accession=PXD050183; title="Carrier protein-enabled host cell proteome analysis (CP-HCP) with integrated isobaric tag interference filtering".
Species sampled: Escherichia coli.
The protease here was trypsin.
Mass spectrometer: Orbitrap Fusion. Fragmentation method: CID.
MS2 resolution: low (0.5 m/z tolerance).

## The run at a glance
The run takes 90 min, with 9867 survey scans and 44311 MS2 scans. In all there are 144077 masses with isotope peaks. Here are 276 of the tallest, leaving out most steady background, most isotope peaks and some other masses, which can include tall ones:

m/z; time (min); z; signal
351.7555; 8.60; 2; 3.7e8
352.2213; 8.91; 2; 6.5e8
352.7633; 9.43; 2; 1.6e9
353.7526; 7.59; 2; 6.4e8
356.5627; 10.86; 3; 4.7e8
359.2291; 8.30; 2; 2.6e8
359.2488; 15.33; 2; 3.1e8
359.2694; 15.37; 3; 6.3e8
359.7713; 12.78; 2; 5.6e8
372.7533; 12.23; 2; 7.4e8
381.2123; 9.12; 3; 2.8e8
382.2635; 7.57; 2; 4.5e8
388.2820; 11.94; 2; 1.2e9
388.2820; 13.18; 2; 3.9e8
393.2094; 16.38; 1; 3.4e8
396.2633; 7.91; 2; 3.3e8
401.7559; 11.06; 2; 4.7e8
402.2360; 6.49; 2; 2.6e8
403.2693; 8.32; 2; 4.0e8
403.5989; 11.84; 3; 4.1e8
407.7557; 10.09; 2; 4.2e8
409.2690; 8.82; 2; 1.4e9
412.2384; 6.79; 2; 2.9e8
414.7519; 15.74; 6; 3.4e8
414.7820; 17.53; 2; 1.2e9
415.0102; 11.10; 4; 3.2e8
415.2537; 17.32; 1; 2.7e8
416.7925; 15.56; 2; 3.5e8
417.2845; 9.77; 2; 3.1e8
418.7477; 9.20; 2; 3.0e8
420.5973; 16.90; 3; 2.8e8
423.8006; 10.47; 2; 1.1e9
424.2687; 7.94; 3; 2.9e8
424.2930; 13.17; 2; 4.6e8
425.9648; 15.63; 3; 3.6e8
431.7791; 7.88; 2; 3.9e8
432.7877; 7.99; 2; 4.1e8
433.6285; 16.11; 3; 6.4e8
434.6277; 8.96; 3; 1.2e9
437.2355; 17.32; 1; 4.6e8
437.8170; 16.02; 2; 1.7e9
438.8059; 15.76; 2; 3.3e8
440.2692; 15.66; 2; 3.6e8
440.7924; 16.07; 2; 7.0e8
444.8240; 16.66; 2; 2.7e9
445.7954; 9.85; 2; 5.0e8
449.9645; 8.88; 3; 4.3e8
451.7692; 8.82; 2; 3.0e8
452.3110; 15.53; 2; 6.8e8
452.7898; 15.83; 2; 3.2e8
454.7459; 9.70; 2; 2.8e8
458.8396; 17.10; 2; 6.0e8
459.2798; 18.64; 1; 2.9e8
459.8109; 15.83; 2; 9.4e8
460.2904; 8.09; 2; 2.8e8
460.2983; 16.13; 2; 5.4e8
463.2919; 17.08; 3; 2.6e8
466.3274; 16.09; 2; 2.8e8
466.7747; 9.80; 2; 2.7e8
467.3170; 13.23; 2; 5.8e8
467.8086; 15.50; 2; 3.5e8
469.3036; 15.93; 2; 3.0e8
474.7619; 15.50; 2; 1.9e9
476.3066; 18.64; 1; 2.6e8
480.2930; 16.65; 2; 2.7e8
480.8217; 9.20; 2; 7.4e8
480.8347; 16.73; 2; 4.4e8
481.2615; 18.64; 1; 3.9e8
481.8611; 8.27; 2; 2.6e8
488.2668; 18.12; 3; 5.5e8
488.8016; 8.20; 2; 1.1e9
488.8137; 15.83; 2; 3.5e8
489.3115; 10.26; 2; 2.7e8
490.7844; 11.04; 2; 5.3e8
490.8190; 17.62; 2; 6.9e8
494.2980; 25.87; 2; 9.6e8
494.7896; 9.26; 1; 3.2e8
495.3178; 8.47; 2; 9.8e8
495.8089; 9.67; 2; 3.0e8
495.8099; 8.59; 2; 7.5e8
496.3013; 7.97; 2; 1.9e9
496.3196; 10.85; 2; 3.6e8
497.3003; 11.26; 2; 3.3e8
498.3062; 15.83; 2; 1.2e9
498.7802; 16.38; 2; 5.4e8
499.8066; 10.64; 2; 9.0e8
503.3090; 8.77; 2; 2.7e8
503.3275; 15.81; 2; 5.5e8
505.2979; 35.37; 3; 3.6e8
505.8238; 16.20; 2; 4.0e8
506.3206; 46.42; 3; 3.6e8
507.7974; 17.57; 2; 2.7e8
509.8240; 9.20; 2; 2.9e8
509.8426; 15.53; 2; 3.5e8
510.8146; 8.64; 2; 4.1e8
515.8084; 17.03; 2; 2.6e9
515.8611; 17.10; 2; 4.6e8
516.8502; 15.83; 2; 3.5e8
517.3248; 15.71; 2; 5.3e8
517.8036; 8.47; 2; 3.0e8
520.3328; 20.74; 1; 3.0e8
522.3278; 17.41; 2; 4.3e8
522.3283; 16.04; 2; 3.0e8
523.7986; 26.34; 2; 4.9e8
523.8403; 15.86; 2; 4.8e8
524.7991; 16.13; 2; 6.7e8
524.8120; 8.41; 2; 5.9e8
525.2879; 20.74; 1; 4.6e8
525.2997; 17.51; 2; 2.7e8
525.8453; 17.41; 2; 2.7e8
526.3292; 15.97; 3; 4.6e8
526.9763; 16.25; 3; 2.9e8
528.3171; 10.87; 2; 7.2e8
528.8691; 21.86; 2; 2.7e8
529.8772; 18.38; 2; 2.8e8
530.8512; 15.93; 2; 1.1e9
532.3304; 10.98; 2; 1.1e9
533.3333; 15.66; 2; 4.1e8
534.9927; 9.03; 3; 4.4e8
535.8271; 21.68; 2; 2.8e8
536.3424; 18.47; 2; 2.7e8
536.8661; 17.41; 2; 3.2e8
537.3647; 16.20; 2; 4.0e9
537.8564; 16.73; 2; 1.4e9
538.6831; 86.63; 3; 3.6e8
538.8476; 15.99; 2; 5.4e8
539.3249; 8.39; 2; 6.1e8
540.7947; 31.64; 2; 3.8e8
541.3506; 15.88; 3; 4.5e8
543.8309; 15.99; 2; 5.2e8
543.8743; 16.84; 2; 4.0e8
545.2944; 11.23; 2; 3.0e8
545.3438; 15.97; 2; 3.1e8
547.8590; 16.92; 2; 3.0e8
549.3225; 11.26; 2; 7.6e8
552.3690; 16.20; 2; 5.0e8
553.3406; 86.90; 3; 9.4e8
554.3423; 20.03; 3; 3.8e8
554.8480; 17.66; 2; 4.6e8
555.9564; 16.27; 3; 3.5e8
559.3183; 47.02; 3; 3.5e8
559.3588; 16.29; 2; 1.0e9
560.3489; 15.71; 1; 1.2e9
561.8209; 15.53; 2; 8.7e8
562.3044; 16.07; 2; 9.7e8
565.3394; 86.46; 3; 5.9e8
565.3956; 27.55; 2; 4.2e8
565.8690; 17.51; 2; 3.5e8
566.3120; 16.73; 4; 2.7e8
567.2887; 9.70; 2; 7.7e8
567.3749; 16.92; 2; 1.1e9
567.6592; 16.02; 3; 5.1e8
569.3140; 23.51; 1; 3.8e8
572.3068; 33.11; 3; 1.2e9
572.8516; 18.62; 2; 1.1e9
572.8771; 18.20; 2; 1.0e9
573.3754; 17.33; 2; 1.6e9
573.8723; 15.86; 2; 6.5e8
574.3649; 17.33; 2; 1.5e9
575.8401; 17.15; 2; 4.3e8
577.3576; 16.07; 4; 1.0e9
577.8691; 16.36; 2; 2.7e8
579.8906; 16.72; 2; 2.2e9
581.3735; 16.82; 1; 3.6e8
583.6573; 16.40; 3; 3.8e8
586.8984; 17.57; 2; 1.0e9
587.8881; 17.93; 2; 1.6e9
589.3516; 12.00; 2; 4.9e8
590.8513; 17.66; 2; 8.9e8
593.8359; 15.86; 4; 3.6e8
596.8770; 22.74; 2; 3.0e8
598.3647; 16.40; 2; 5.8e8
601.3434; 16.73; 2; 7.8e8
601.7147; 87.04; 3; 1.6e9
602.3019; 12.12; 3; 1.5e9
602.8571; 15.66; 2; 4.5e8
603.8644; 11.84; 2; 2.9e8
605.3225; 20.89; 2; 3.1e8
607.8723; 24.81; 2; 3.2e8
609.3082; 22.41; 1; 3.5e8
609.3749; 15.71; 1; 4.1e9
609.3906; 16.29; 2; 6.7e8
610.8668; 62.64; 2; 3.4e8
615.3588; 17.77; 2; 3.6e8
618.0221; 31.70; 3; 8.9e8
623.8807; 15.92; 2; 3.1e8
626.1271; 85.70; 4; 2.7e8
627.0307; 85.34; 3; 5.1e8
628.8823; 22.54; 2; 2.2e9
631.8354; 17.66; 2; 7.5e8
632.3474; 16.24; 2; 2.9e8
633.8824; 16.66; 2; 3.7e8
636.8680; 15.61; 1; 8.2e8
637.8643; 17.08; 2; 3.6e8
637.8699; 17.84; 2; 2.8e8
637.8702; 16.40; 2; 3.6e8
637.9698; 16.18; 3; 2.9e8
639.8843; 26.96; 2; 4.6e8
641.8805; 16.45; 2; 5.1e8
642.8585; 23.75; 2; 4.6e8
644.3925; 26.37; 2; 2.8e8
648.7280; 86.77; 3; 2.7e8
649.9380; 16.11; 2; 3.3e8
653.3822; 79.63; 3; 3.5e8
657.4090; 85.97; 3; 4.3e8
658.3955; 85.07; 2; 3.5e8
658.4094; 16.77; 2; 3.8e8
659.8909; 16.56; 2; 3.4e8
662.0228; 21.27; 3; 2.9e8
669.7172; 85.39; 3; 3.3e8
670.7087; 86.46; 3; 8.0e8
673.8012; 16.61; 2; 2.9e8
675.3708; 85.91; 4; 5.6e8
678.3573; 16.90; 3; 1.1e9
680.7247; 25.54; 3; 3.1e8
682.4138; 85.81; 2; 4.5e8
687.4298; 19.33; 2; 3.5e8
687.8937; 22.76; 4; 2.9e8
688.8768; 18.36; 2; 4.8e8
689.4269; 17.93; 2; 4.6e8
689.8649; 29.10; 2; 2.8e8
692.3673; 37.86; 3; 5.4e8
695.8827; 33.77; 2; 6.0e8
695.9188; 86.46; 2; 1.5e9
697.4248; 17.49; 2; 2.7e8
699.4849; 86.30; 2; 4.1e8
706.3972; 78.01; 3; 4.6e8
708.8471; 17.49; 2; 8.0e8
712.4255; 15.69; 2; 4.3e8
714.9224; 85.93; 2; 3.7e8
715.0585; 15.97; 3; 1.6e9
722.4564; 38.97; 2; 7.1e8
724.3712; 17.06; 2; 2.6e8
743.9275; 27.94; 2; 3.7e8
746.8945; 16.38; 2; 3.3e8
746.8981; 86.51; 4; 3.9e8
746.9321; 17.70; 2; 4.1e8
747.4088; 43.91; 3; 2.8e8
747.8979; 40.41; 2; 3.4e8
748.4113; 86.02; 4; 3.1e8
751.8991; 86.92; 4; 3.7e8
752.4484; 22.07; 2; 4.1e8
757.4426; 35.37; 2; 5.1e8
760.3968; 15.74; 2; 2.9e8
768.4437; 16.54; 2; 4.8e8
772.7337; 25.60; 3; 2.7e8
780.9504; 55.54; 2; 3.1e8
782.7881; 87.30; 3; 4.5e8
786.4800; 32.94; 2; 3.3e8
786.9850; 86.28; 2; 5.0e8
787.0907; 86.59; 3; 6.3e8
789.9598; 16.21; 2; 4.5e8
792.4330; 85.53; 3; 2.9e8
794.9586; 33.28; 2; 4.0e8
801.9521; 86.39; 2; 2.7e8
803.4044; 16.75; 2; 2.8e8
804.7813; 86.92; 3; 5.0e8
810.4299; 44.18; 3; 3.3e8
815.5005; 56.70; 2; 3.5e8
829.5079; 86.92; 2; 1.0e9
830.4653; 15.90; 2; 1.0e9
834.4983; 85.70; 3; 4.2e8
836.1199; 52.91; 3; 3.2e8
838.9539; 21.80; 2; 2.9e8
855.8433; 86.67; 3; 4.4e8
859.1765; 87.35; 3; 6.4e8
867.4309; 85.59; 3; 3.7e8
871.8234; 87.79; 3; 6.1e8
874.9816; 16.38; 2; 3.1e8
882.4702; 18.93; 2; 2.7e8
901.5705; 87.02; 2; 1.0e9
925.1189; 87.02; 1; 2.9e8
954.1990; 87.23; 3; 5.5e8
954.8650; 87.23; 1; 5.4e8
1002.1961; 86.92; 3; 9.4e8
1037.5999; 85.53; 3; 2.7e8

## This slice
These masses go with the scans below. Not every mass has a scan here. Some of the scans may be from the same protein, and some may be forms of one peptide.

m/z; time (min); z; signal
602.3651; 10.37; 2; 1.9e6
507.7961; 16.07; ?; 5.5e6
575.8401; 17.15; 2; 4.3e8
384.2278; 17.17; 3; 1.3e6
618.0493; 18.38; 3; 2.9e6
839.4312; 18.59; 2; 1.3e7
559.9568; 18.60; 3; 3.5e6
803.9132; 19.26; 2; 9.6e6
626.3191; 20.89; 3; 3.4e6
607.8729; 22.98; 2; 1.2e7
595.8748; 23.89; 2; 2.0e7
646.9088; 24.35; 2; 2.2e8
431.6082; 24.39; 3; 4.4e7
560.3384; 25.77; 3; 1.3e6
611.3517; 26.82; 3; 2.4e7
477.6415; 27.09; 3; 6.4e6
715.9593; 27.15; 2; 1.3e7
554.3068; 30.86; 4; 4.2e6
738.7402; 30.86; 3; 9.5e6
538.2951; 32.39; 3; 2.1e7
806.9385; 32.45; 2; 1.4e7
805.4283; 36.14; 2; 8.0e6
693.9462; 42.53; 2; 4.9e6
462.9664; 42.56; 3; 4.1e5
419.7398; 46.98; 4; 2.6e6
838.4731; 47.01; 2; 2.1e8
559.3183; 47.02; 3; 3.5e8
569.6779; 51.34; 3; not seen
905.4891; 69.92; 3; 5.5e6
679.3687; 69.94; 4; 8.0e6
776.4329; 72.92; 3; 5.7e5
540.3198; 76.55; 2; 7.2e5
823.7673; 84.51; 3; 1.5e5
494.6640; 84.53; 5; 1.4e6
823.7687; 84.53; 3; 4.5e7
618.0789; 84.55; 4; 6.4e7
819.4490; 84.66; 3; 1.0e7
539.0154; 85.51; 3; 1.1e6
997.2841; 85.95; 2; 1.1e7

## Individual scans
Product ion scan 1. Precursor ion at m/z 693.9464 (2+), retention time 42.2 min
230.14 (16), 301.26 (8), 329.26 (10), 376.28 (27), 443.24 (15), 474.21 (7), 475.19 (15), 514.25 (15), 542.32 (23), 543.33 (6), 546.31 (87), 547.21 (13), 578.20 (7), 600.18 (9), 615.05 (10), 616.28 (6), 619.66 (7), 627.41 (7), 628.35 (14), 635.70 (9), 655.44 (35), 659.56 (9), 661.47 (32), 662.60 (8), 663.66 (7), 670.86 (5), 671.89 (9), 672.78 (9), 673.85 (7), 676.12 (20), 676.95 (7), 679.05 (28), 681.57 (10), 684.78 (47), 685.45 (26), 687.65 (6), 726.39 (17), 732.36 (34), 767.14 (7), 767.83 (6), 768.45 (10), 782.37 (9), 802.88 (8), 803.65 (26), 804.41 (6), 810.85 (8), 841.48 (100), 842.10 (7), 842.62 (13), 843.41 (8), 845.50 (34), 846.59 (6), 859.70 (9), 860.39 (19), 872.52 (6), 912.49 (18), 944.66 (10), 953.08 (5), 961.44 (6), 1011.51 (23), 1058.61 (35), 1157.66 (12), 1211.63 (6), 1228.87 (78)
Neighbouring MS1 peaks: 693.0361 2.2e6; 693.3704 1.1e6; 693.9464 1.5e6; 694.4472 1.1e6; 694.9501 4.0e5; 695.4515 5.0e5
Fragment ions: y(1) +K(tmt) = 376.28, y(2) +V = 475.19, y(3) +A = 546.31, y(4) +D = 661.47, y(5) +A = 732.36, y(6) +L = 845.50, y(7) +V = 944.66, y(8) +N = 1058.61, b(1) +(tmt)-V = 329.26, b(2) +N = 443.24, b(3) +V = 542.32, b(4) +L = 655.44, b(5) +A = 726.39, b(6) +D = 841.48, b(7) +A = 912.49, b(8) +V = 1011.51, a(1) = 301.26, a(3) = 514.25, a(4) = 627.41, precursor-H2O^2 = 684.78, b(3)+i = 543.33, y(3)+i = 547.21, y(4)+i = 662.60, y(6)+i = 846.59
Call: (tmt)-VNVLADAVK(tmt) [99%]
Source protein: Chaperonin GroEL (groEL, P0A6F7)

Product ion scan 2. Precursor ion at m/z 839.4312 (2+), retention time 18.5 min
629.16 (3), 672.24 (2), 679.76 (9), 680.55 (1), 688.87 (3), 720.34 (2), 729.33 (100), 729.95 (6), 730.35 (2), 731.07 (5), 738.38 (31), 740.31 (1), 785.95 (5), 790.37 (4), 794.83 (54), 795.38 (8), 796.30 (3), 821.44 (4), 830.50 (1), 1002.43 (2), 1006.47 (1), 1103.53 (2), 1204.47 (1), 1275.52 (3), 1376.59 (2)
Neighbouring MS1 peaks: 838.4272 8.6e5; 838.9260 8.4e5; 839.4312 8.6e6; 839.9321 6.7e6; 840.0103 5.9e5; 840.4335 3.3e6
Fragment ions: b(6) = 729.33, b(9) +DGT = 1002.43, b(10) +T = 1103.53, b(11) +T = 1204.47, b(12) +A = 1275.52, b(13) +T = 1376.59
Call: (tmt)-ANDAAGDGTTTATVLA [90%]
Source protein: Chaperonin GroEL (groEL, P0A6F7)

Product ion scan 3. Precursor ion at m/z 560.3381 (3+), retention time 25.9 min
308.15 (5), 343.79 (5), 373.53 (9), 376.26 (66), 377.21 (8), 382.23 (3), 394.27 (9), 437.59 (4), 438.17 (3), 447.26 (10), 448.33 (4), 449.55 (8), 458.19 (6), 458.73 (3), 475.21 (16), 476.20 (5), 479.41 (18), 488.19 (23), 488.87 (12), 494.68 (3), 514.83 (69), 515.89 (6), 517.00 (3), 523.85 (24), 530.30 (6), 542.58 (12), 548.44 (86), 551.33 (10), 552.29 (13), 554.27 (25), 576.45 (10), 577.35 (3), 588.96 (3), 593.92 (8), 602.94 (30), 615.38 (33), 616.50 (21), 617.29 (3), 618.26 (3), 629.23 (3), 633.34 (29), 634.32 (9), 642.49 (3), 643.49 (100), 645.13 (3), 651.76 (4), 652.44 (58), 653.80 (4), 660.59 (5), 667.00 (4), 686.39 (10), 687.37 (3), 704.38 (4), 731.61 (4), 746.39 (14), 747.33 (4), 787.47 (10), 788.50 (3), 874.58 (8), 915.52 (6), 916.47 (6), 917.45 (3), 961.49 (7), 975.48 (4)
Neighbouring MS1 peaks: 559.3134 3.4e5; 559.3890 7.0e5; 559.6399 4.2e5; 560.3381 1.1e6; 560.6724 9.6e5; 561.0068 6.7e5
Fragment ions: y(1) +K(tmt) = 376.26, y(2) +V = 475.21, y(3) +T = 576.45, y(5) +AG = 704.38, b(5) = 746.39, b(6) +Q = 874.58, b(7) +T = 975.48, b(7)^2 = 488.19, b(9)^2 +AG = 552.29, b(10)^2 +T = 602.94, y(5)-H2O = 686.39, y(6)-H2O = 787.47, y(6)-H2O^2 = 394.27, y(7)-H2O = 915.52, b(7)-H2O^2 = 479.41, b(11)-H2O^2 = 643.49, b(8)-H2O^2 or y(8)-H2O^2 = 514.83, y(8)^2 or b(8)^2 = 523.85, y(4)-H2O or b(4)-H2O = 615.38, y(4) or b(4) = 633.34, precursor-H2O^3 = 554.27, y(2)+i = 476.20, y(3)+i = 577.35, b(5)+i = 747.33, y(6)-H2O+i = 788.50
Call: (tmt)-FGQAIQTAGTVK(tmt) [99%]
Source protein: Peptide chain release factor 3 (prfC, P0A7I6)

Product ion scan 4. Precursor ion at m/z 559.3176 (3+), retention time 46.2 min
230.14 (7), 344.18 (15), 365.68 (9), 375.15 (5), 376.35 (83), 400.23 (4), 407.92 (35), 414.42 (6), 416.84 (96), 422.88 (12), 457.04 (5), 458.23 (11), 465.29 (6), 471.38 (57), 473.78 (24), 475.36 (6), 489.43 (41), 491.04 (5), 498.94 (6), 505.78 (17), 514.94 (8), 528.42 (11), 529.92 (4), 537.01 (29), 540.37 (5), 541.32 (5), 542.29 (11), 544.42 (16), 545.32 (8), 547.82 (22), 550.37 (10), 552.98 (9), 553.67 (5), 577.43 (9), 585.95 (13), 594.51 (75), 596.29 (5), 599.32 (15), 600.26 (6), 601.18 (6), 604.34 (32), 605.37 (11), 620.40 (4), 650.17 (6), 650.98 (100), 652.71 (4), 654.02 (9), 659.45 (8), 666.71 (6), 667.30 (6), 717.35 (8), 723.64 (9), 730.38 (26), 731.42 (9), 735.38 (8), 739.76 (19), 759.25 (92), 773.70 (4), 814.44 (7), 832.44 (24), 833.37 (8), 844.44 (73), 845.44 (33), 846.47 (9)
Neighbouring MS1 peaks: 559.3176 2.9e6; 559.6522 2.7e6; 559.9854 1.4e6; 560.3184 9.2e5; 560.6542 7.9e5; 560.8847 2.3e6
Fragment ions: y(1) +K(tmt) = 376.35, y(2) +L = 489.43, y(3) +D = 604.34, y(4) +M = 735.38, y(5) +P = 832.44, y(5)^2 = 416.84, y(6)^2 +N = 473.78, b(2) +(tmt)-AV = 400.23, b(4) +AA = 542.29, b(5) +G = 599.32, b(6) +M = 730.38, b(6)^2 = 365.68, b(7) +N = 844.44, b(7)^2 = 422.88, b(9)^2 +PM = 537.01, b(10)^2 +D = 594.51, b(11)^2 +L = 650.98, y(4)-H2O = 717.35, y(5)-H2O = 814.44, b(8)^2 or b(3) = 471.38, b(5)+i = 600.26, y(3)+i = 605.37, b(6)+i = 731.42, y(5)+i = 833.37, b(7)+i = 845.44
Call: (tmt)-AVAAGMNPMDLK(tmt) [99%]
Source protein: Chaperonin GroEL (groEL, P0A6F7)

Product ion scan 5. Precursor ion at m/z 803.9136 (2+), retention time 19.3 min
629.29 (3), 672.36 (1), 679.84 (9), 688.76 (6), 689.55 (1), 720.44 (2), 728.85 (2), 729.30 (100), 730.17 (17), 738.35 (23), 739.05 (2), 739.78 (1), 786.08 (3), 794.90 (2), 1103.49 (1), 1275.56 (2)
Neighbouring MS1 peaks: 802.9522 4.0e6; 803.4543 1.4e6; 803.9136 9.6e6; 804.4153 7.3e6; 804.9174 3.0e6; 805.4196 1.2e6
Compared with scan 2, the neutral mass is about 71.04 Da lighter. Shared peaks include scan 2's b(6), b(10) and b(12).
Fragment ions: b(5) = 672.36, b(6) +G = 729.30, b(10) = 1103.49, b(12) +TA = 1275.56, precursor-H2O^2 = 794.90, b(6)+i = 730.17
Call: (tmt)-ANDAAGDGTTTATVL [90%]
Source protein: Chaperonin GroEL (groEL, P0A6F7)

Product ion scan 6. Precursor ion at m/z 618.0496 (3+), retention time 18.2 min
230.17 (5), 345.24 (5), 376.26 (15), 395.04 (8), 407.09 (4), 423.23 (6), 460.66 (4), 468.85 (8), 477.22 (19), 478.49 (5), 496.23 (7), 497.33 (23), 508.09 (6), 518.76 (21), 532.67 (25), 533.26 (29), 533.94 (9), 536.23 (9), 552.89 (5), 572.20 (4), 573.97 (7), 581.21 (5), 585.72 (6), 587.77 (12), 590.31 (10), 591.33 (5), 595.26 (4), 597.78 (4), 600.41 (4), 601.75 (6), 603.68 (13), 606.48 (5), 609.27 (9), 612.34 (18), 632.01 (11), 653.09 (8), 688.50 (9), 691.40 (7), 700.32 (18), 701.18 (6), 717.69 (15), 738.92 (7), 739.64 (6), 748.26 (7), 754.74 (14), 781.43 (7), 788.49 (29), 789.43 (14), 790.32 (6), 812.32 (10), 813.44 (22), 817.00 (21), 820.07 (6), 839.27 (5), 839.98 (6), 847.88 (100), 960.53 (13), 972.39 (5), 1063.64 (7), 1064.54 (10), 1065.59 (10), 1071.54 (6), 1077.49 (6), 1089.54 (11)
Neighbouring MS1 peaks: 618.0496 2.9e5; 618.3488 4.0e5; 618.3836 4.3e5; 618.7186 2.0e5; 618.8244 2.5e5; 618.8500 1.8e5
Fragment ions: y(1) +K(tmt) = 376.26, y(2) +T = 477.22, y(3) +I = 590.31, y(4) +T = 691.40, y(5) +P = 788.49, y(8) +FGA = 1063.64, y(10)^2 +K(tmt)S = 754.74, b(1) +(tmt)-D = 345.24, b(4)^2 +K(tmt)SF = 468.85, b(5)^2 +G = 497.33, b(6) +A = 1064.54, b(6)^2 = 533.26, b(7)^2 +P = 581.21, b(8)^2 +T = 632.01, b(9)^2 +I = 688.50, b(10)^2 +T = 738.92, y(5)^2 or b(3)^2 = 395.04, precursor-H2O^3 = 612.34, y(3)+i = 591.33
Call: (tmt)-DK(tmt)SFGAPTITK(tmt) [99%]
Source protein: Chaperonin GroEL (groEL, P0A6F7)

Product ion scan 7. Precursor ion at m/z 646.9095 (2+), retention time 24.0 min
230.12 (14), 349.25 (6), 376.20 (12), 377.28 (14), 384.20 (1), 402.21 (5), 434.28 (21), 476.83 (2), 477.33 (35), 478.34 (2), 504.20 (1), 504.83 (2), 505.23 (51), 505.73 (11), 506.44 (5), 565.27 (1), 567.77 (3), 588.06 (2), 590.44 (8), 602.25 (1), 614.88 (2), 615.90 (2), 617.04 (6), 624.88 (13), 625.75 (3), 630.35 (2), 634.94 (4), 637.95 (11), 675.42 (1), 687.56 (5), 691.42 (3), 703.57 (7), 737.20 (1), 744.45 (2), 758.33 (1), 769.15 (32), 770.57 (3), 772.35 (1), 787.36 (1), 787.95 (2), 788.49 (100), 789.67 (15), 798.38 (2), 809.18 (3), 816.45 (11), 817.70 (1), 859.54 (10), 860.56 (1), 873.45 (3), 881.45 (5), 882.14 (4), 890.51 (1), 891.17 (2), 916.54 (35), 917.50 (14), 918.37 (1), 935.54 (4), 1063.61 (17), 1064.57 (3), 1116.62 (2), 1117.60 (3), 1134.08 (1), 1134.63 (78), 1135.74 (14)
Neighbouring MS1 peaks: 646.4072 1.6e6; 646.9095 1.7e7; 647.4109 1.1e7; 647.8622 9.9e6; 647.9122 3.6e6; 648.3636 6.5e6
Compared with scan 6, this peptide measures about 559.32 Da lighter. The peaks in common include scan 6's y(1), y(3), y(4) and y(5). Moved by the same mass: scan 6's b(6) to 505.23 (b(3) here).
Fragment ions: y(1) +K(tmt) = 376.20, y(3) +IT = 590.44, y(4) +T = 691.42, y(5) +P = 788.49, y(6) +A = 859.54, y(7) +G = 916.54, b(1) +(tmt)-F = 377.28, b(2) +G = 434.28, b(3) +A = 505.23, b(5) +PT = 703.57, b(6) +I = 816.45, y(5)-H2O = 770.57, b(6)-H2O = 798.38, a(1) = 349.25, y(2) or a(3) = 477.33, precursor-H2O^2 = 637.95, y(5)+i = 789.67, y(6)+i = 860.56
Call: (tmt)-FGAPTITK(tmt) [99%]
Source protein: Chaperonin GroEL (groEL, P0A6F7)

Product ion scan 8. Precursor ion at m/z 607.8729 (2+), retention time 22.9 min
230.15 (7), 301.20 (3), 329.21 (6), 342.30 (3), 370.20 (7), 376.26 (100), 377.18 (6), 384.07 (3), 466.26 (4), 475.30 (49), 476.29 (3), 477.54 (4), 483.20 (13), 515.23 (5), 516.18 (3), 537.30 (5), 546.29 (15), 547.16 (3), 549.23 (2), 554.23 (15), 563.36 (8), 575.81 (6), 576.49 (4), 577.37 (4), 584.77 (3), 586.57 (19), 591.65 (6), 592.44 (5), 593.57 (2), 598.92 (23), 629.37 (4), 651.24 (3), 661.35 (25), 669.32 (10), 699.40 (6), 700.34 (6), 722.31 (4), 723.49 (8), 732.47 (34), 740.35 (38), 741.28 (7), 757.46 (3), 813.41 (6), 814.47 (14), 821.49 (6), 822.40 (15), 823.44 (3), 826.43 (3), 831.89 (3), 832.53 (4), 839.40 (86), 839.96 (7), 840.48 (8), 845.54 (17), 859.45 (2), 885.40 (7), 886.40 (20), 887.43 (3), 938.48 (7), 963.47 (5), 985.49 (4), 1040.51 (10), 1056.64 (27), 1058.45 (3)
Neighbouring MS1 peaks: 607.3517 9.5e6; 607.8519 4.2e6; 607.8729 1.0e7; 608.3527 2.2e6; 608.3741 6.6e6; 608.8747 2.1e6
Relative to scan 1, the neutral mass is about 172.15 Da lighter. The peaks in common include scan 1's y(1), y(2), y(3), y(4), y(5) and y(6). Shifted by that mass: that scan's b(3) to 370.20 (b(4) here), b(4) to 483.20 (b(5) here), b(5) to 554.23 (b(6) here), b(6) to 669.32 (b(7) here), b(7) to 740.35 (b(8) here).
Fragment ions: y(1) +K(tmt) = 376.26, y(2) +V = 475.30, y(3) +A = 546.29, y(4) +D = 661.35, y(5) +A = 732.47, y(6) +L = 845.54, b(4) = 370.20, b(5) +L = 483.20, b(6) +A = 554.23, b(7) +D = 669.32, b(8) +A = 740.35, b(9) +V = 839.40, y(8)-H2O = 1040.51, b(5)-NH3 = 466.26, b(6)-NH3 = 537.30, b(7)-H2O = 651.24, b(8)-H2O = 722.31, b(9)-H2O = 821.49, b(9)-NH3 = 822.40, precursor-H2O^2 = 598.92, y(1)+i = 377.18, y(2)+i = 476.29, y(3)+i = 547.16, b(8)+i = 741.28, b(9)-NH3+i = 823.44
Call: GVNVLADAVK(tmt) [99%]
Source protein: Chaperonin GroEL (groEL, P0A6F7)

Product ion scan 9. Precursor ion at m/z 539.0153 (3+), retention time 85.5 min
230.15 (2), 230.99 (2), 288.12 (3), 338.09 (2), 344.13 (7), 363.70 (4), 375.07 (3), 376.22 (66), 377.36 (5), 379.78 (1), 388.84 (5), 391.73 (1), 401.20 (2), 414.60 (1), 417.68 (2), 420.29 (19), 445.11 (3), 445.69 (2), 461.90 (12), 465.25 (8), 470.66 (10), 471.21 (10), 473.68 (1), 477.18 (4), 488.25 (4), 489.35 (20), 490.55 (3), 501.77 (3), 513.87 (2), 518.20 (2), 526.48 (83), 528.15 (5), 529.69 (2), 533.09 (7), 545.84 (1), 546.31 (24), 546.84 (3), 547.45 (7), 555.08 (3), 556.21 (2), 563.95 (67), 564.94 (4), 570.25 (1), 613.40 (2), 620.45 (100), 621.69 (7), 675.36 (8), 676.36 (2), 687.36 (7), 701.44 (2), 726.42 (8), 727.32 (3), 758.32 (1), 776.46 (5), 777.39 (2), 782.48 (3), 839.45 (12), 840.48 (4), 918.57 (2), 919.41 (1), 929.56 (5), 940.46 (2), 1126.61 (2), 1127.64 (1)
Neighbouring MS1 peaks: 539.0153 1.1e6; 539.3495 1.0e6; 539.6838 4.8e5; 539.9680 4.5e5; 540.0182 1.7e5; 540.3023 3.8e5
Fragment ions: y(1) +K(tmt) = 376.22, y(2) +L = 489.35, y(3) +G = 546.31, y(4) +E = 675.36, y(5) +T = 776.46, y(5)^2 = 388.84, y(7)^2 +II = 501.77, b(5) = 726.42, b(5)^2 = 363.70, b(6) +I = 839.45, b(6)^2 = 420.29, b(7)^2 +T = 470.66, b(9) +EG = 1126.61, b(9)^2 = 563.95, b(10)^2 +L = 620.45, b(7)-H2O^2 = 461.90, b(8)-H2O^2 = 526.48, y(1)+i = 377.36, y(2)+i = 490.55, y(4)+i = 676.36, b(5)+i = 727.32, y(5)+i = 777.39, b(6)+i = 840.48, b(9)+i = 1127.64
Call: (tmt)-LAQAIITEGLK(tmt) [99%]
Source protein: Chaperonin GroEL (groEL, P0A6F7)

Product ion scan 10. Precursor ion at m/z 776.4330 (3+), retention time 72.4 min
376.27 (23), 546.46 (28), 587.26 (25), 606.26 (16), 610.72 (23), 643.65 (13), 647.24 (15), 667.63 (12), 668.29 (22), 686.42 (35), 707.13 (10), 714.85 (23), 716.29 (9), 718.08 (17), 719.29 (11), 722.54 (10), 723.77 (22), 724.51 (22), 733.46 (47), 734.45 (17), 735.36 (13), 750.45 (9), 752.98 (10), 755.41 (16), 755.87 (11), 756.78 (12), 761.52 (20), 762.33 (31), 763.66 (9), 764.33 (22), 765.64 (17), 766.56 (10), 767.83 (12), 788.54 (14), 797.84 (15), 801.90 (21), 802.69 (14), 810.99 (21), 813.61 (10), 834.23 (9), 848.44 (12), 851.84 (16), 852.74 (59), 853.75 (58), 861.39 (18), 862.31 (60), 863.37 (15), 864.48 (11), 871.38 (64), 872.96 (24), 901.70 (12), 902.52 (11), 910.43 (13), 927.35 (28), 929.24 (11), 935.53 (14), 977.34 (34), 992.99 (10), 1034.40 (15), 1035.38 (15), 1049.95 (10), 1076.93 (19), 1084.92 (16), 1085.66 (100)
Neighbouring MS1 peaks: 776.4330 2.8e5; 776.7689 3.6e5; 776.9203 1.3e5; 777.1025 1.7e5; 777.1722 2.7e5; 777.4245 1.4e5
Fragment ions: y(1) +K(tmt) = 376.27, y(3) +MV = 606.26, y(6) +GAQ = 862.31, y(11)^2 = 871.38, y(13)^2 +ED = 992.99, b(3) +(tmt)-LED = 587.26, b(5)^2 +K(tmt)F = 546.46, b(8)^2 +ENM = 733.46, b(9)^2 +G = 762.33, b(11)^2 +AQ = 861.39, y(6)+i = 863.37
Call: (tmt)-LEDK(tmt)FENMGAQMVK(tmt) [99%]
Source protein: Chaperonin GroEL (groEL, P0A6F7)

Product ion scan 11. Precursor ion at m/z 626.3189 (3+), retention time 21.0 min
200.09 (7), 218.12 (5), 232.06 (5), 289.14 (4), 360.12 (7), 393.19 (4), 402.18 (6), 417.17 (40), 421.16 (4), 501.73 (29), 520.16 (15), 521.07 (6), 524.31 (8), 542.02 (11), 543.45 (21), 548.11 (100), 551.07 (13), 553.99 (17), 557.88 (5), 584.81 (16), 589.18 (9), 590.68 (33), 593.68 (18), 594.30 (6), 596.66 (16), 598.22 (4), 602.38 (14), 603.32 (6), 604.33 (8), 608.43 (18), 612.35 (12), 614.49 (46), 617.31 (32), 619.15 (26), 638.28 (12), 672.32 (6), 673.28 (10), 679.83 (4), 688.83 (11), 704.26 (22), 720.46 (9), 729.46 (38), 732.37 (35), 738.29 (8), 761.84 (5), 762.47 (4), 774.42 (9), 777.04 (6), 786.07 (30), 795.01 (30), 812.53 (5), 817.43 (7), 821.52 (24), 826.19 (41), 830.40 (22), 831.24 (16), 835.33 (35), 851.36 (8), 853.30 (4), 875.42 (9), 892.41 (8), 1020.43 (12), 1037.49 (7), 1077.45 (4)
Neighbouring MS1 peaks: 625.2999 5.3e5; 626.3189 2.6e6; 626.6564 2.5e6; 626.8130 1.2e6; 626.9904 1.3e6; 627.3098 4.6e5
Fragment ions: y(2) +QA = 218.12, y(3) +A = 289.14, y(4) +L = 402.18, y(6) +TV = 602.38, y(7) +A = 673.28, y(8) +T = 774.42, y(9) +T = 875.42, b(5) = 672.32, b(6) +G = 729.46, b(9)^2 +DGT = 501.73, b(12)^2 +TTA = 638.28, b(13)^2 +T = 688.83, b(14)^2 +V = 738.29, b(15)^2 +L = 795.01, b(16)^2 +A = 830.40, y(2)-H2O = 200.09, b(10)-H2O^2 = 543.45, b(15)-H2O^2 = 786.07, b(16)-H2O^2 = 821.52, y(6)+i = 603.32
Call: (tmt)-ANDAAGDGTTTATVLAQA [90%]
Source protein: Chaperonin GroEL (groEL, P0A6F7)

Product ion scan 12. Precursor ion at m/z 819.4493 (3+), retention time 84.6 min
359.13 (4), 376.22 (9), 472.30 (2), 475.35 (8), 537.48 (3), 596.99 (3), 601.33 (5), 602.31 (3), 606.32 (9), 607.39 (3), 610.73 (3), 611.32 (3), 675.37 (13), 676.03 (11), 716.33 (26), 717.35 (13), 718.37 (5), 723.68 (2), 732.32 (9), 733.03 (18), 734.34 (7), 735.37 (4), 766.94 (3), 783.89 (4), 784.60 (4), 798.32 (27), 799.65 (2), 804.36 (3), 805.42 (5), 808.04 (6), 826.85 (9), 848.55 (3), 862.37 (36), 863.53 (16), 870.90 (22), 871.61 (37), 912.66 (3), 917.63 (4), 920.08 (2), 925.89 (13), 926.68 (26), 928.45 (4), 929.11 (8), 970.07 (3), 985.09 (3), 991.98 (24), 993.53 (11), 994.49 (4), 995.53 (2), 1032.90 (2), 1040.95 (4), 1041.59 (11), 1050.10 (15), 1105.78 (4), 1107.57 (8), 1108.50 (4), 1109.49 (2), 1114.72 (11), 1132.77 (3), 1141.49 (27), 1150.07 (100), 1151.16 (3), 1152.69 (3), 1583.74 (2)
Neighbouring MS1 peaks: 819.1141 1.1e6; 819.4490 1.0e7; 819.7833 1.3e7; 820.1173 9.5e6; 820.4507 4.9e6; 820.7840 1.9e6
Against scan 10, the neutral mass is about 129.05 Da heavier. The peaks in common include scan 10's y(1), y(3), y(6) and y(11)^2. Shifted by that mass, divided by the ion's charge: that scan's b(3) to 716.33 (b(4) here), b(8)^2 to 798.32 (b(9)^2 here), b(9)^2 to 826.85 (b(10)^2 here), b(11)^2 to 925.89 (b(12)^2 here).
Fragment ions: y(1) +K(tmt) = 376.22, y(2) +V = 475.35, y(3) +M = 606.32, y(4) +Q = 734.34, y(5) +A = 805.42, y(6) +G = 862.37, y(7) +M = 993.53, y(8) +N = 1107.57, y(11)^2 +K(tmt)FE = 870.90, y(12)^2 +D = 928.45, b(1) +(tmt)-E = 359.13, b(2) +L = 472.30, b(3) +E = 601.33, b(4) +D = 716.33, b(5)^2 +K(tmt) = 537.48, b(7)^2 +FE = 675.37, b(8)^2 +N = 732.32, b(9)^2 +M = 798.32, b(10)^2 +G = 826.85, b(12)^2 +AQ = 925.89, b(13)^2 +M = 991.98, y(3)+i = 607.39, y(4)+i = 735.37, y(6)+i = 863.53, y(7)+i = 994.49, y(8)+i = 1108.50
Call: (tmt)-ELEDK(tmt)FENMGAQMVK(tmt) [99%]
Source protein: Chaperonin GroEL (groEL, P0A6F7)

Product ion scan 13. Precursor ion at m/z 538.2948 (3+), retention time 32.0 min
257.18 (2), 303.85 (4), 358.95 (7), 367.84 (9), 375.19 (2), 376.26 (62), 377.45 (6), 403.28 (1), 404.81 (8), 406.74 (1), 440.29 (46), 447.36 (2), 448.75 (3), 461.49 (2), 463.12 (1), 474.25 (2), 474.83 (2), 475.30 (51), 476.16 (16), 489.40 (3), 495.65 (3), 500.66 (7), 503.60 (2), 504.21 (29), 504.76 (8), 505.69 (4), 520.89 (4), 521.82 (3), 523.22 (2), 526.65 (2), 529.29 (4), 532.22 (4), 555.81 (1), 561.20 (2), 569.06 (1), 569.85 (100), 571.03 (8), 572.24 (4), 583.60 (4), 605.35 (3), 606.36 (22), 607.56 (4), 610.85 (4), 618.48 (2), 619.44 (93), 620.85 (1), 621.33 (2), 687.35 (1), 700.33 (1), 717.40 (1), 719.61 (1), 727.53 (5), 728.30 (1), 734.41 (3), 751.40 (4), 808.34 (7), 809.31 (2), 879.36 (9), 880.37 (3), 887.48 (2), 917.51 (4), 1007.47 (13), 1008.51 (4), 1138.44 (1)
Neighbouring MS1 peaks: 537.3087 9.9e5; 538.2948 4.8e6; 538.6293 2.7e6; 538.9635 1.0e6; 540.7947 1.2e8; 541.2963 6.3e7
Relative to scan 10, the neutral mass is about 714.41 Da lighter. Shared peaks include scan 10's y(1) and y(3). Moved by the same mass, divided by the ion's charge: that scan's b(9)^2 to 404.81 (b(5)^2 here), b(11)^2 to 504.21 (b(7)^2 here).
Fragment ions: y(1) +K(tmt) = 376.26, y(2) +V = 475.30, y(3) +M = 606.36, y(3)^2 = 303.85, y(4) +Q = 734.41, y(4)^2 = 367.84, b(4) = 751.40, b(5) +G = 808.34, b(5)^2 = 404.81, b(6) +A = 879.36, b(6)^2 = 440.29, b(7) +Q = 1007.47, b(7)^2 = 504.21, b(8)^2 +M = 569.85, b(9)^2 +V = 619.44, y(1)+i = 377.45, y(2)+i = 476.16, y(3)+i = 607.56, b(5)+i = 809.31, b(6)+i = 880.37, b(7)+i = 1008.51
Call: (tmt)-FENMGAQMVK(tmt) [99%]
Source protein: Chaperonin GroEL (groEL, P0A6F7)

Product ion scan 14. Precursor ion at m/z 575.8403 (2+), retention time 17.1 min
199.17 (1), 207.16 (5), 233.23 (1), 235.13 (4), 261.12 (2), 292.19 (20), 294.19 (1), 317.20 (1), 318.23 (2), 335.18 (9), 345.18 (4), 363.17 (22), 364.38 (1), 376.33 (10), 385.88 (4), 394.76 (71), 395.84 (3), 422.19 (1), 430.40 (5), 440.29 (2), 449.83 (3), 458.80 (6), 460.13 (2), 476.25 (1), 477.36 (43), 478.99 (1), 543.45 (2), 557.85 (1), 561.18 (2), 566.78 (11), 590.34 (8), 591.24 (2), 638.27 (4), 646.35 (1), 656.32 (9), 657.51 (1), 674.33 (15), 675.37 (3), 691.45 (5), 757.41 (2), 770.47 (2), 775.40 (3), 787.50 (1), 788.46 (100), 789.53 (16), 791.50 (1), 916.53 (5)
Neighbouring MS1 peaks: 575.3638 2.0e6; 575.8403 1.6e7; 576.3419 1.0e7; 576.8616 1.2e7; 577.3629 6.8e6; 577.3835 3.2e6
Compared with scan 7, the neutral mass is about 142.14 Da lighter. The peaks in common include scan 7's y(1), y(3), y(4), y(5) and y(7). Moved by the same mass: scan 7's b(1) to 235.13 (b(2) here), b(2) to 292.19 (b(3) here), b(3) to 363.17 (b(4) here), b(5) to 561.18 (b(6) here), b(6) to 674.33 (b(7) here).
Fragment ions: y(1) +K(tmt) = 376.33, y(2) +T = 477.36, y(3) +I = 590.34, y(4) +T = 691.45, y(5) +P = 788.46, y(5)^2 = 394.76, y(6)^2 +A = 430.40, y(7) +G = 916.53, y(7)^2 = 458.80, b(2) +SF = 235.13, b(3) +G = 292.19, b(4) +A = 363.17, b(6) +PT = 561.18, b(7) +I = 674.33, b(8) +T = 775.40, y(5)-H2O = 770.47, y(5)-H2O^2 = 385.88, y(7)-H2O^2 = 449.83, b(4)-H2O = 345.18, b(7)-H2O = 656.32, b(8)-H2O = 757.41, a(2) = 207.16, a(4) = 335.18, precursor-H2O^2 = 566.78, y(3)+i = 591.24, b(7)-H2O+i = 657.51, b(7)+i = 675.37, y(5)+i = 789.53
Call: SFGAPTITK(tmt) [99%]
Source protein: Chaperonin GroEL (groEL, P0A6F7)

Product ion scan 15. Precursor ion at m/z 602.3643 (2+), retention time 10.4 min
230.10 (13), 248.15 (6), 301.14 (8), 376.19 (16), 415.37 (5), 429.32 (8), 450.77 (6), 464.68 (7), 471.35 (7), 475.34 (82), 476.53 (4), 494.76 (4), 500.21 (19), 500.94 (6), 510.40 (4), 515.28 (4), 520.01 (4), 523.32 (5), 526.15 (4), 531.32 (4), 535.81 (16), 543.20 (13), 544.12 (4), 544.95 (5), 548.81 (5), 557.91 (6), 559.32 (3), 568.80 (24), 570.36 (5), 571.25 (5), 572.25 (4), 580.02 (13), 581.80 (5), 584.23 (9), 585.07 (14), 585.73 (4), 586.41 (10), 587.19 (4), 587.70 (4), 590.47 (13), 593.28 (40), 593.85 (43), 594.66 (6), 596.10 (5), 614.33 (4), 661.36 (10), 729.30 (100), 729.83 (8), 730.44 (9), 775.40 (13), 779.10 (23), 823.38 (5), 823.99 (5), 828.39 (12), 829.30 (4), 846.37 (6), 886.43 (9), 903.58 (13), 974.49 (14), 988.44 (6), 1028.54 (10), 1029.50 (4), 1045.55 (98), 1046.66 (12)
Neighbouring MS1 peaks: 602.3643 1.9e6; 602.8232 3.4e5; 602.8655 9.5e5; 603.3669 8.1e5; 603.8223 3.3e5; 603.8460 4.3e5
Fragment ions: y(1) +K(tmt) = 376.19, y(2) +V = 475.34, y(3) +D = 590.47, y(4) +A = 661.36, y(5) +N = 775.40, y(6) +Q = 903.58, b(1) +(tmt)-A = 301.14, b(2) +Q = 429.32, b(3) +N = 543.20, b(4) +A = 614.33, b(5) +D = 729.30, b(6) +V = 828.39, y(6)-NH3 = 886.43, b(3)-NH3 = 526.15, a(3) = 515.28, precursor-H2O^2 = 593.85, y(2)+i = 476.53, b(3)+i = 544.12, b(6)+i = 829.30
Call: (tmt)-AQNADVK(tmt) [99%]
Source protein: Chorismate synthase (aroC, P63610)

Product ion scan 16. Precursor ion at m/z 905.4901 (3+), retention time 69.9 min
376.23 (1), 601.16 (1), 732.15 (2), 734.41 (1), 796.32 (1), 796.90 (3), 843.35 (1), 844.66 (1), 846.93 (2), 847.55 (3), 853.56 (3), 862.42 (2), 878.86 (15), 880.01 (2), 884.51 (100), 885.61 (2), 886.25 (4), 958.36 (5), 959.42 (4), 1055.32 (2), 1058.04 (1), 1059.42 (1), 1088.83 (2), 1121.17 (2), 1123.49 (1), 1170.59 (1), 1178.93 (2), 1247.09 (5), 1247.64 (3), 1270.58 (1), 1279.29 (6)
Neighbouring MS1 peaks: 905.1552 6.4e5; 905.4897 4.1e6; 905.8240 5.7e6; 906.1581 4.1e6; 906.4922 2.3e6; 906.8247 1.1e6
Fragment ions: y(8) = 1123.49, y(11)^2 +K(tmt)FE = 878.86, y(16)^2 = 1178.93, b(6) = 958.36, b(9)^2 +K(tmt)FE = 796.90, b(10)^2 +N = 853.56
Call: (tmt)-EIELEDK(tmt)FENM(ox)GAQMVK(tmt) [98%]
Source protein: Chaperonin GroEL (groEL, P0A6F7)

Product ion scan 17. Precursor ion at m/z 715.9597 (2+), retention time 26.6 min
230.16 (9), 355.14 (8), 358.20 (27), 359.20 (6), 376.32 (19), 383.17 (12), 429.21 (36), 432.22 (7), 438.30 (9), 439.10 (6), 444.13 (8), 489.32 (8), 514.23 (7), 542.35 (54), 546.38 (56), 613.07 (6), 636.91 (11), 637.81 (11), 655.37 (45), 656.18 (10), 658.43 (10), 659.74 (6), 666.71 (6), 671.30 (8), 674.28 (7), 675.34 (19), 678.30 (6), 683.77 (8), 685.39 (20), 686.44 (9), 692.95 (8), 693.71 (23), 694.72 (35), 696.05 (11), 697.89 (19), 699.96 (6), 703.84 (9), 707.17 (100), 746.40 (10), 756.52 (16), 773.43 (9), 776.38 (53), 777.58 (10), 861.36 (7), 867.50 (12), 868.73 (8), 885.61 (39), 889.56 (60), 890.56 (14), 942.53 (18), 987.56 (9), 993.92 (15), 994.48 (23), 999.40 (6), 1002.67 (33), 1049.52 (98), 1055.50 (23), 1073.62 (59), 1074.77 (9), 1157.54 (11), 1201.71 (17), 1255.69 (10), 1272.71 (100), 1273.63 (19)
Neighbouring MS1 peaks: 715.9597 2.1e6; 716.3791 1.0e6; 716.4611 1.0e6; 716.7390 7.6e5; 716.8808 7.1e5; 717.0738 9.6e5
Relative to scan 9, the neutral mass is about 184.12 Da lighter. Recurring here: that scan's y(1), y(2), y(3), y(4) and y(5). Moved by the same mass: that scan's b(5) to 542.35 (b(3) here), b(6) to 655.37 (b(4) here), b(9) to 942.53 (b(7) here).
Fragment ions: y(1) +K(tmt) = 376.32, y(2) +L = 489.32, y(3) +G = 546.38, y(4) +E = 675.34, y(5) +T = 776.38, y(6) +I = 889.56, y(7) +I = 1002.67, y(8) +A = 1073.62, b(1) +(tmt)-Q = 358.20, b(2) +A = 429.21, b(3) +I = 542.35, b(4) +I = 655.37, b(5) +T = 756.52, b(6) +E = 885.61, b(7) +G = 942.53, b(8) +L = 1055.50, y(4)-NH3 = 658.43, b(6)-H2O = 867.50, a(3) = 514.23, precursor-H2O^2 = 707.17, b(4)+i = 656.18, y(6)+i = 890.56, y(8)+i = 1074.77
Call: (tmt)-QAIITEGLK(tmt) [99%]
Source protein: Chaperonin GroEL (groEL, P0A6F7)

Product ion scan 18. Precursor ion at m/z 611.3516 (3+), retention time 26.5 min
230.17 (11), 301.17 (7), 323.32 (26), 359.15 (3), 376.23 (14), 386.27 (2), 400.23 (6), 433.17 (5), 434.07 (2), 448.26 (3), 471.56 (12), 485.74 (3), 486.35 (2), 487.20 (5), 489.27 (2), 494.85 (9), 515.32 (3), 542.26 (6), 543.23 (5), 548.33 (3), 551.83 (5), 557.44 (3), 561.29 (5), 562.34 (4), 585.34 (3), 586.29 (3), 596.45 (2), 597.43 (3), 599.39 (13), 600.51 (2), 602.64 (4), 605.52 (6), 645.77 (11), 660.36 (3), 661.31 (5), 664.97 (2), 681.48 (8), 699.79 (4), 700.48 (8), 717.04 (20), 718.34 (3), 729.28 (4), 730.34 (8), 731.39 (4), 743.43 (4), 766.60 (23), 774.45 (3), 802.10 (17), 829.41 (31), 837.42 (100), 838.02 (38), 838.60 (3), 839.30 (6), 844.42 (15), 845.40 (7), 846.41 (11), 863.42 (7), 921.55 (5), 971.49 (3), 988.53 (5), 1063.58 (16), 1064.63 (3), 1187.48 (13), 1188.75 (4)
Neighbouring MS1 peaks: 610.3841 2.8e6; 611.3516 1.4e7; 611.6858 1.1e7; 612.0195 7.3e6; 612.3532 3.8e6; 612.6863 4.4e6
Against scan 4, this peptide measures about 156.10 Da heavier. Recurring here: scan 4's b(2), b(4), b(5), b(6) and b(7). Shifted by that mass, divided by the ion's charge: that scan's y(5) to 988.53 (y(6) here), y(5)^2 to 494.85 (y(6)^2 here), y(6)^2 to 551.83 (y(7)^2 here).
Fragment ions: y(3)^2 +LK(tmt)R = 323.32, y(6) +PMD = 988.53, y(6)^2 = 494.85, y(7)^2 +N = 551.83, y(9)^2 +GM = 645.77, y(10)^2 +A = 681.48, y(11)^2 +A = 717.04, y(12)^2 +V = 766.60, b(1) +(tmt)-A = 301.17, b(2) +V = 400.23, b(4) +AA = 542.26, b(5) +G = 599.39, b(6) +M = 730.34, b(7) +N = 844.42, b(8)^2 +P = 471.56, b(10) +MD = 1187.48, b(12)^2 +LK(tmt) = 829.41, y(2)-NH3 = 515.32, y(4)-NH3 = 743.43, y(6)-NH3 = 971.49, b(5)+i = 600.51, b(6)+i = 731.39, b(7)+i = 845.40
Call: (tmt)-AVAAGMNPMDLK(tmt)R [99%]
Source protein: Chaperonin GroEL (groEL, P0A6F7)

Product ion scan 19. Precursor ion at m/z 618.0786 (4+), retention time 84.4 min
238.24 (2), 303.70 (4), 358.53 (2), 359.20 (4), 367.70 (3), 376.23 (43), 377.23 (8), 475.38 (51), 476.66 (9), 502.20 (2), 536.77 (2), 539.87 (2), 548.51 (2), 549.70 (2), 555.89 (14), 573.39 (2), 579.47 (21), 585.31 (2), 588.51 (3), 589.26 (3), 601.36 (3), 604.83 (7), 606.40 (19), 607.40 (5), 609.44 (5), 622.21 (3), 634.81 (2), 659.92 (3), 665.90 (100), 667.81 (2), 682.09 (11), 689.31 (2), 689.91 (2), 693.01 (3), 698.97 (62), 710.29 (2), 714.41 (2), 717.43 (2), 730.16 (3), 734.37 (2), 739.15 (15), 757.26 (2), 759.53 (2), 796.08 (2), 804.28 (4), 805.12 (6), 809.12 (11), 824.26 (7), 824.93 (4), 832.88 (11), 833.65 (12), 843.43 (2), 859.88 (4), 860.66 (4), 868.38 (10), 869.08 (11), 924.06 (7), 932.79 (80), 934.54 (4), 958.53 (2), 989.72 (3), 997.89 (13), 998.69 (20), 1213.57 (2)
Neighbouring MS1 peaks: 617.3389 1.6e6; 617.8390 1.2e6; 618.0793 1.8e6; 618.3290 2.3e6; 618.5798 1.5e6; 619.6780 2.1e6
Compared with scan 12, this peptide measures about 12.96 Da heavier. Shared peaks include scan 12's y(1), y(2) and y(3). Shifted by that mass, divided by the ion's charge: that scan's b(7)^2 to 682.09 (b(9)^2 here), b(8)^2 to 739.15 (b(10)^2 here), b(10)^2 to 832.88 (b(12)^2 here), b(12)^2 to 932.79 (b(14)^2 here).
Fragment ions: y(1) +K(tmt) = 376.23, y(2) +V = 475.38, y(3) +M = 606.40, y(3)^2 = 303.70, y(4)^2 +Q = 367.70, b(9)^2 = 682.09, b(10)^2 +N = 739.15, b(12)^2 +MG = 832.88, b(13)^2 +A = 868.38, b(14)^2 +Q = 932.79, b(15)^2 +M = 997.89, y(1)-NH3 = 359.20, y(1)+i = 377.23, y(3)+i = 607.40
Call: EIELEDK(tmt)FENMGAQMVK(tmt) [99%]
Source protein: Chaperonin GroEL (groEL, P0A6F7)

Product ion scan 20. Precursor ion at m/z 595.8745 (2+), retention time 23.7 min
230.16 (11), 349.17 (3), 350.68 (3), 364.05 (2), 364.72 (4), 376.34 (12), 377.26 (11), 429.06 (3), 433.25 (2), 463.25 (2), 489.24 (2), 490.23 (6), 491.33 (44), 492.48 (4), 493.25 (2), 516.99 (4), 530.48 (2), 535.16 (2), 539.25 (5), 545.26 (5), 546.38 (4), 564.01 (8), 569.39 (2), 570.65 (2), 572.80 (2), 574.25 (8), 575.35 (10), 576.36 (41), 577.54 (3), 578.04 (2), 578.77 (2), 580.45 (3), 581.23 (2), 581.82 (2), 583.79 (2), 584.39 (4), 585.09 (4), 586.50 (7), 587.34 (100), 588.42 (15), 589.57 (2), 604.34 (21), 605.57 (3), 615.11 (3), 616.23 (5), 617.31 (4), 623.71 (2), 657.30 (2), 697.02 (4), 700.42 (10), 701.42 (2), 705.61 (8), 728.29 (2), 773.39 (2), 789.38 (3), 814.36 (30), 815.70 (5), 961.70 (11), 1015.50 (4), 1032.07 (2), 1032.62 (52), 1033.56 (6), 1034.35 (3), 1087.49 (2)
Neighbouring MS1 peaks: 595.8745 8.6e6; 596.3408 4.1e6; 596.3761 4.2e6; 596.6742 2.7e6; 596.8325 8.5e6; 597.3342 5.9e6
Fragment ions: none
Call: none found

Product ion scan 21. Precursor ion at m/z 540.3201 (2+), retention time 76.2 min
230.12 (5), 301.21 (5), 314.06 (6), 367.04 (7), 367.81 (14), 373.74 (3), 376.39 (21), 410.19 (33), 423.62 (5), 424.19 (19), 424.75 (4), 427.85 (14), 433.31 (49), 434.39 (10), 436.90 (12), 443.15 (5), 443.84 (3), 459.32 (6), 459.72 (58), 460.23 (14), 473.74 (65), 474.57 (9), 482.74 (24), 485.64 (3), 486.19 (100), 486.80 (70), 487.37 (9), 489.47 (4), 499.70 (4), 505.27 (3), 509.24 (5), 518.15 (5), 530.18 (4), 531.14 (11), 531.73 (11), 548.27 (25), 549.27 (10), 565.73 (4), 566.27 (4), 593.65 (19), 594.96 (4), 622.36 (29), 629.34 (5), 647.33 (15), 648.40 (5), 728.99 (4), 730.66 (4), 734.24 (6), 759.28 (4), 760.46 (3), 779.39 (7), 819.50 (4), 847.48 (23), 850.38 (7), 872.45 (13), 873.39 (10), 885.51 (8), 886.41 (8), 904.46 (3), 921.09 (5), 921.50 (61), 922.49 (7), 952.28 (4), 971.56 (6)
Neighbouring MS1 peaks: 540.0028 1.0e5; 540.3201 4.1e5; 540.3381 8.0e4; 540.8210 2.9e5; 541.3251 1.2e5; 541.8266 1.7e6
Fragment ions: none
Call: no peptide assigned

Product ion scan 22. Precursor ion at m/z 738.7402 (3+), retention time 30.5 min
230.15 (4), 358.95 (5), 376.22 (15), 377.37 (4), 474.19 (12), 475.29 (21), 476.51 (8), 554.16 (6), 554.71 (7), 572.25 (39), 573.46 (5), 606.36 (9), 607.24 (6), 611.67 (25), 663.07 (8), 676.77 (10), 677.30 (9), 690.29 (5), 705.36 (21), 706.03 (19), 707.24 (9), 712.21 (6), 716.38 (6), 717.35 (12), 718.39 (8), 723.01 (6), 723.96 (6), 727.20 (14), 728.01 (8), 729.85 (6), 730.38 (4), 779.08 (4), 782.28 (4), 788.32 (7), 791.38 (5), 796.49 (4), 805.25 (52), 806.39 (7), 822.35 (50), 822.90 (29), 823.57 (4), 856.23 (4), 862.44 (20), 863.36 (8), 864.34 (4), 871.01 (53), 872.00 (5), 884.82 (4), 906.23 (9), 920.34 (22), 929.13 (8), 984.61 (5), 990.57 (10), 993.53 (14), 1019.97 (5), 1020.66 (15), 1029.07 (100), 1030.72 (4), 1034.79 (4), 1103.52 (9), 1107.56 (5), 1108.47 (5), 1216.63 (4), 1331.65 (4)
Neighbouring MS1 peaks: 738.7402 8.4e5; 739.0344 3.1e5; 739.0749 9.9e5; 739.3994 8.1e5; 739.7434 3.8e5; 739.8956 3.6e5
Compared with scan 10, this peptide measures about 113.08 Da lighter. The peaks in common include that scan's y(1), y(3), y(6) and y(11)^2. Moved by the same mass, divided by the ion's charge: that scan's b(3) to 474.19 (b(2) here), b(8)^2 to 676.77 (b(7)^2 here), b(9)^2 to 705.36 (b(8)^2 here).
Fragment ions: y(1) +K(tmt) = 376.22, y(2) +V = 475.29, y(3) +M = 606.36, y(6) +GAQ = 862.44, y(7) +M = 993.53, y(11)^2 = 871.01, b(2) +(tmt)-ED = 474.19, b(6)^2 = 611.67, b(7)^2 +M = 676.77, b(8)^2 +G = 705.36, y(4)-H2O = 716.38, y(4)-NH3 = 717.35, b(10)^2 or y(5) = 805.25, y(1)+i = 377.37, y(6)+i = 863.36
Call: (tmt)-EDK(tmt)FENMGAQMVK(tmt) [99%]
Source protein: Chaperonin GroEL (groEL, P0A6F7)

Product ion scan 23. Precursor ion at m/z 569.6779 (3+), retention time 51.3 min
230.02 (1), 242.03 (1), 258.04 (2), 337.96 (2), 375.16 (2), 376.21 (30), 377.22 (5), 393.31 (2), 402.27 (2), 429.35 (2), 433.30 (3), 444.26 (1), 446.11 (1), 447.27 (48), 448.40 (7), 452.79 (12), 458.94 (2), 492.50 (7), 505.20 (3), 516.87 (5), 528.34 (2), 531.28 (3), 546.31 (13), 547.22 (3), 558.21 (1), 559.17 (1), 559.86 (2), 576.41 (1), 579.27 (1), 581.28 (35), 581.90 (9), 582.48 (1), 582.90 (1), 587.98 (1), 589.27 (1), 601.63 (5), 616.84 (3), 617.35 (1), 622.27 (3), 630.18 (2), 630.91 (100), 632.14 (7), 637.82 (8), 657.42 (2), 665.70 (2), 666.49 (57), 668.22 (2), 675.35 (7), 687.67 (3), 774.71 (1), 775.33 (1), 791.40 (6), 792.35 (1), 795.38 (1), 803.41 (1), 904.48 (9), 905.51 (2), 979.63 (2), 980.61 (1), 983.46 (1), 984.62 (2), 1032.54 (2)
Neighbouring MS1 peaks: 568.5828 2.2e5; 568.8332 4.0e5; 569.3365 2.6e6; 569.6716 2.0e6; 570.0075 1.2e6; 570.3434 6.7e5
Fragment ions: y(1) +K(tmt) = 376.21, y(2) +A = 447.27, y(3) +V = 546.31, y(4) +E = 675.35, y(5) +Q = 803.41, y(5)^2 = 402.27, y(6)^2 +L = 458.94, b(3) +(tmt)-TLS = 531.28, b(5) +PY = 791.40, b(6) +L = 904.48, b(6)^2 = 452.79, b(7) +Q = 1032.54, b(7)^2 = 516.87, b(8)^2 +E = 581.28, b(9)^2 +V = 630.91, b(10)^2 +A = 666.49, y(5)-H2O^2 = 393.31, y(1)+i = 377.22, y(2)+i = 448.40, y(3)+i = 547.22, b(5)+i = 792.35, b(6)+i = 905.51
Call: (tmt)-TLSPYLQEVAK(tmt) [99%]
Source protein: Peptide chain release factor 3 (prfC, P0A7I6)

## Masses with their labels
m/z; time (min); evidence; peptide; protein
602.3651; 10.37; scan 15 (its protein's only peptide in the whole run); (tmt)-AQNADVK(tmt); aroC (rests on one peptide)
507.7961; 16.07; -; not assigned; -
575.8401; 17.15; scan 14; SFGAPTITK(tmt); groEL
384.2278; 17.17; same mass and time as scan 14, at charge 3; SFGAPTITK(tmt); groEL
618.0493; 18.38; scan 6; (tmt)-DK(tmt)SFGAPTITK(tmt); groEL
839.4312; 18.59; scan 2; (tmt)-ANDAAGDGTTTATVLA; groEL
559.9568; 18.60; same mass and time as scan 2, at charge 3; (tmt)-ANDAAGDGTTTATVLA; groEL
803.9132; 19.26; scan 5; (tmt)-ANDAAGDGTTTATVL; groEL
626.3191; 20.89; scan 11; (tmt)-ANDAAGDGTTTATVLAQA; groEL
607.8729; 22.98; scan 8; GVNVLADAVK(tmt); groEL
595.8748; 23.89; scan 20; not assigned; -
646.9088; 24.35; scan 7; (tmt)-FGAPTITK(tmt); groEL
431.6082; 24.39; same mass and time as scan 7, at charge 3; (tmt)-FGAPTITK(tmt); groEL
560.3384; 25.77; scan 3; (tmt)-FGQAIQTAGTVK(tmt); prfC
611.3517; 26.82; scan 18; (tmt)-AVAAGMNPMDLK(tmt)R; groEL
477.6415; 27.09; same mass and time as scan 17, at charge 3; (tmt)-QAIITEGLK(tmt); groEL
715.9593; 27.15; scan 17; (tmt)-QAIITEGLK(tmt); groEL
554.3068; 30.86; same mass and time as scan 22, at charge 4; (tmt)-EDK(tmt)FENMGAQMVK(tmt); groEL
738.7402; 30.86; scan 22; (tmt)-EDK(tmt)FENMGAQMVK(tmt); groEL
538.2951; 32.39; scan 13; (tmt)-FENMGAQMVK(tmt); groEL
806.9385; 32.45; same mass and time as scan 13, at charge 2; (tmt)-FENMGAQMVK(tmt); groEL
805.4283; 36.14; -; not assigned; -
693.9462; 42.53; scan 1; (tmt)-VNVLADAVK(tmt); groEL
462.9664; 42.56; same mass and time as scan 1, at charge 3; (tmt)-VNVLADAVK(tmt); groEL
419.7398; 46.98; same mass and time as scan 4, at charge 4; (tmt)-AVAAGMNPMDLK(tmt); groEL
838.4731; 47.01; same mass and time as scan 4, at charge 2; (tmt)-AVAAGMNPMDLK(tmt); groEL
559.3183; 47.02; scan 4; (tmt)-AVAAGMNPMDLK(tmt); groEL
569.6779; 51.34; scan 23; (tmt)-TLSPYLQEVAK(tmt); prfC
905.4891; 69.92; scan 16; (tmt)-EIELEDK(tmt)FENM(ox)GAQMVK(tmt); groEL
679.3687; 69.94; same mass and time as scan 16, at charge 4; (tmt)-EIELEDK(tmt)FENM(ox)GAQMVK(tmt); groEL
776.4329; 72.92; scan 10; (tmt)-LEDK(tmt)FENMGAQMVK(tmt); groEL
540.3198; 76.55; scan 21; not assigned; -
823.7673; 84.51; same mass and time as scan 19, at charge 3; EIELEDK(tmt)FENMGAQMVK(tmt); groEL
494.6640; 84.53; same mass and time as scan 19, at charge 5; EIELEDK(tmt)FENMGAQMVK(tmt); groEL
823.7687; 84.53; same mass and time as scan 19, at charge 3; EIELEDK(tmt)FENMGAQMVK(tmt); groEL
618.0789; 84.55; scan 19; EIELEDK(tmt)FENMGAQMVK(tmt); groEL
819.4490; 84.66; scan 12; (tmt)-ELEDK(tmt)FENMGAQMVK(tmt); groEL
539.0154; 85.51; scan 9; (tmt)-LAQAIITEGLK(tmt); groEL
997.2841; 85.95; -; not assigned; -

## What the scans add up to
- Scans 1, 2, 4, 5, 6, 7, 8, 9, 10, 11, 12, 13, 14, 16, 17, 18, 19 and 22: 17 peptides of Chaperonin GroEL (groEL, P0A6F7). These scans cover residues 19-28, 41-51, 59-75 and 81-118 of its 548 residues.
- Scans 3 and 23: 2 peptides of Peptide chain release factor 3 (prfC, P0A7I6). These scans cover residues 2-12 and 36-47 of its 529 residues.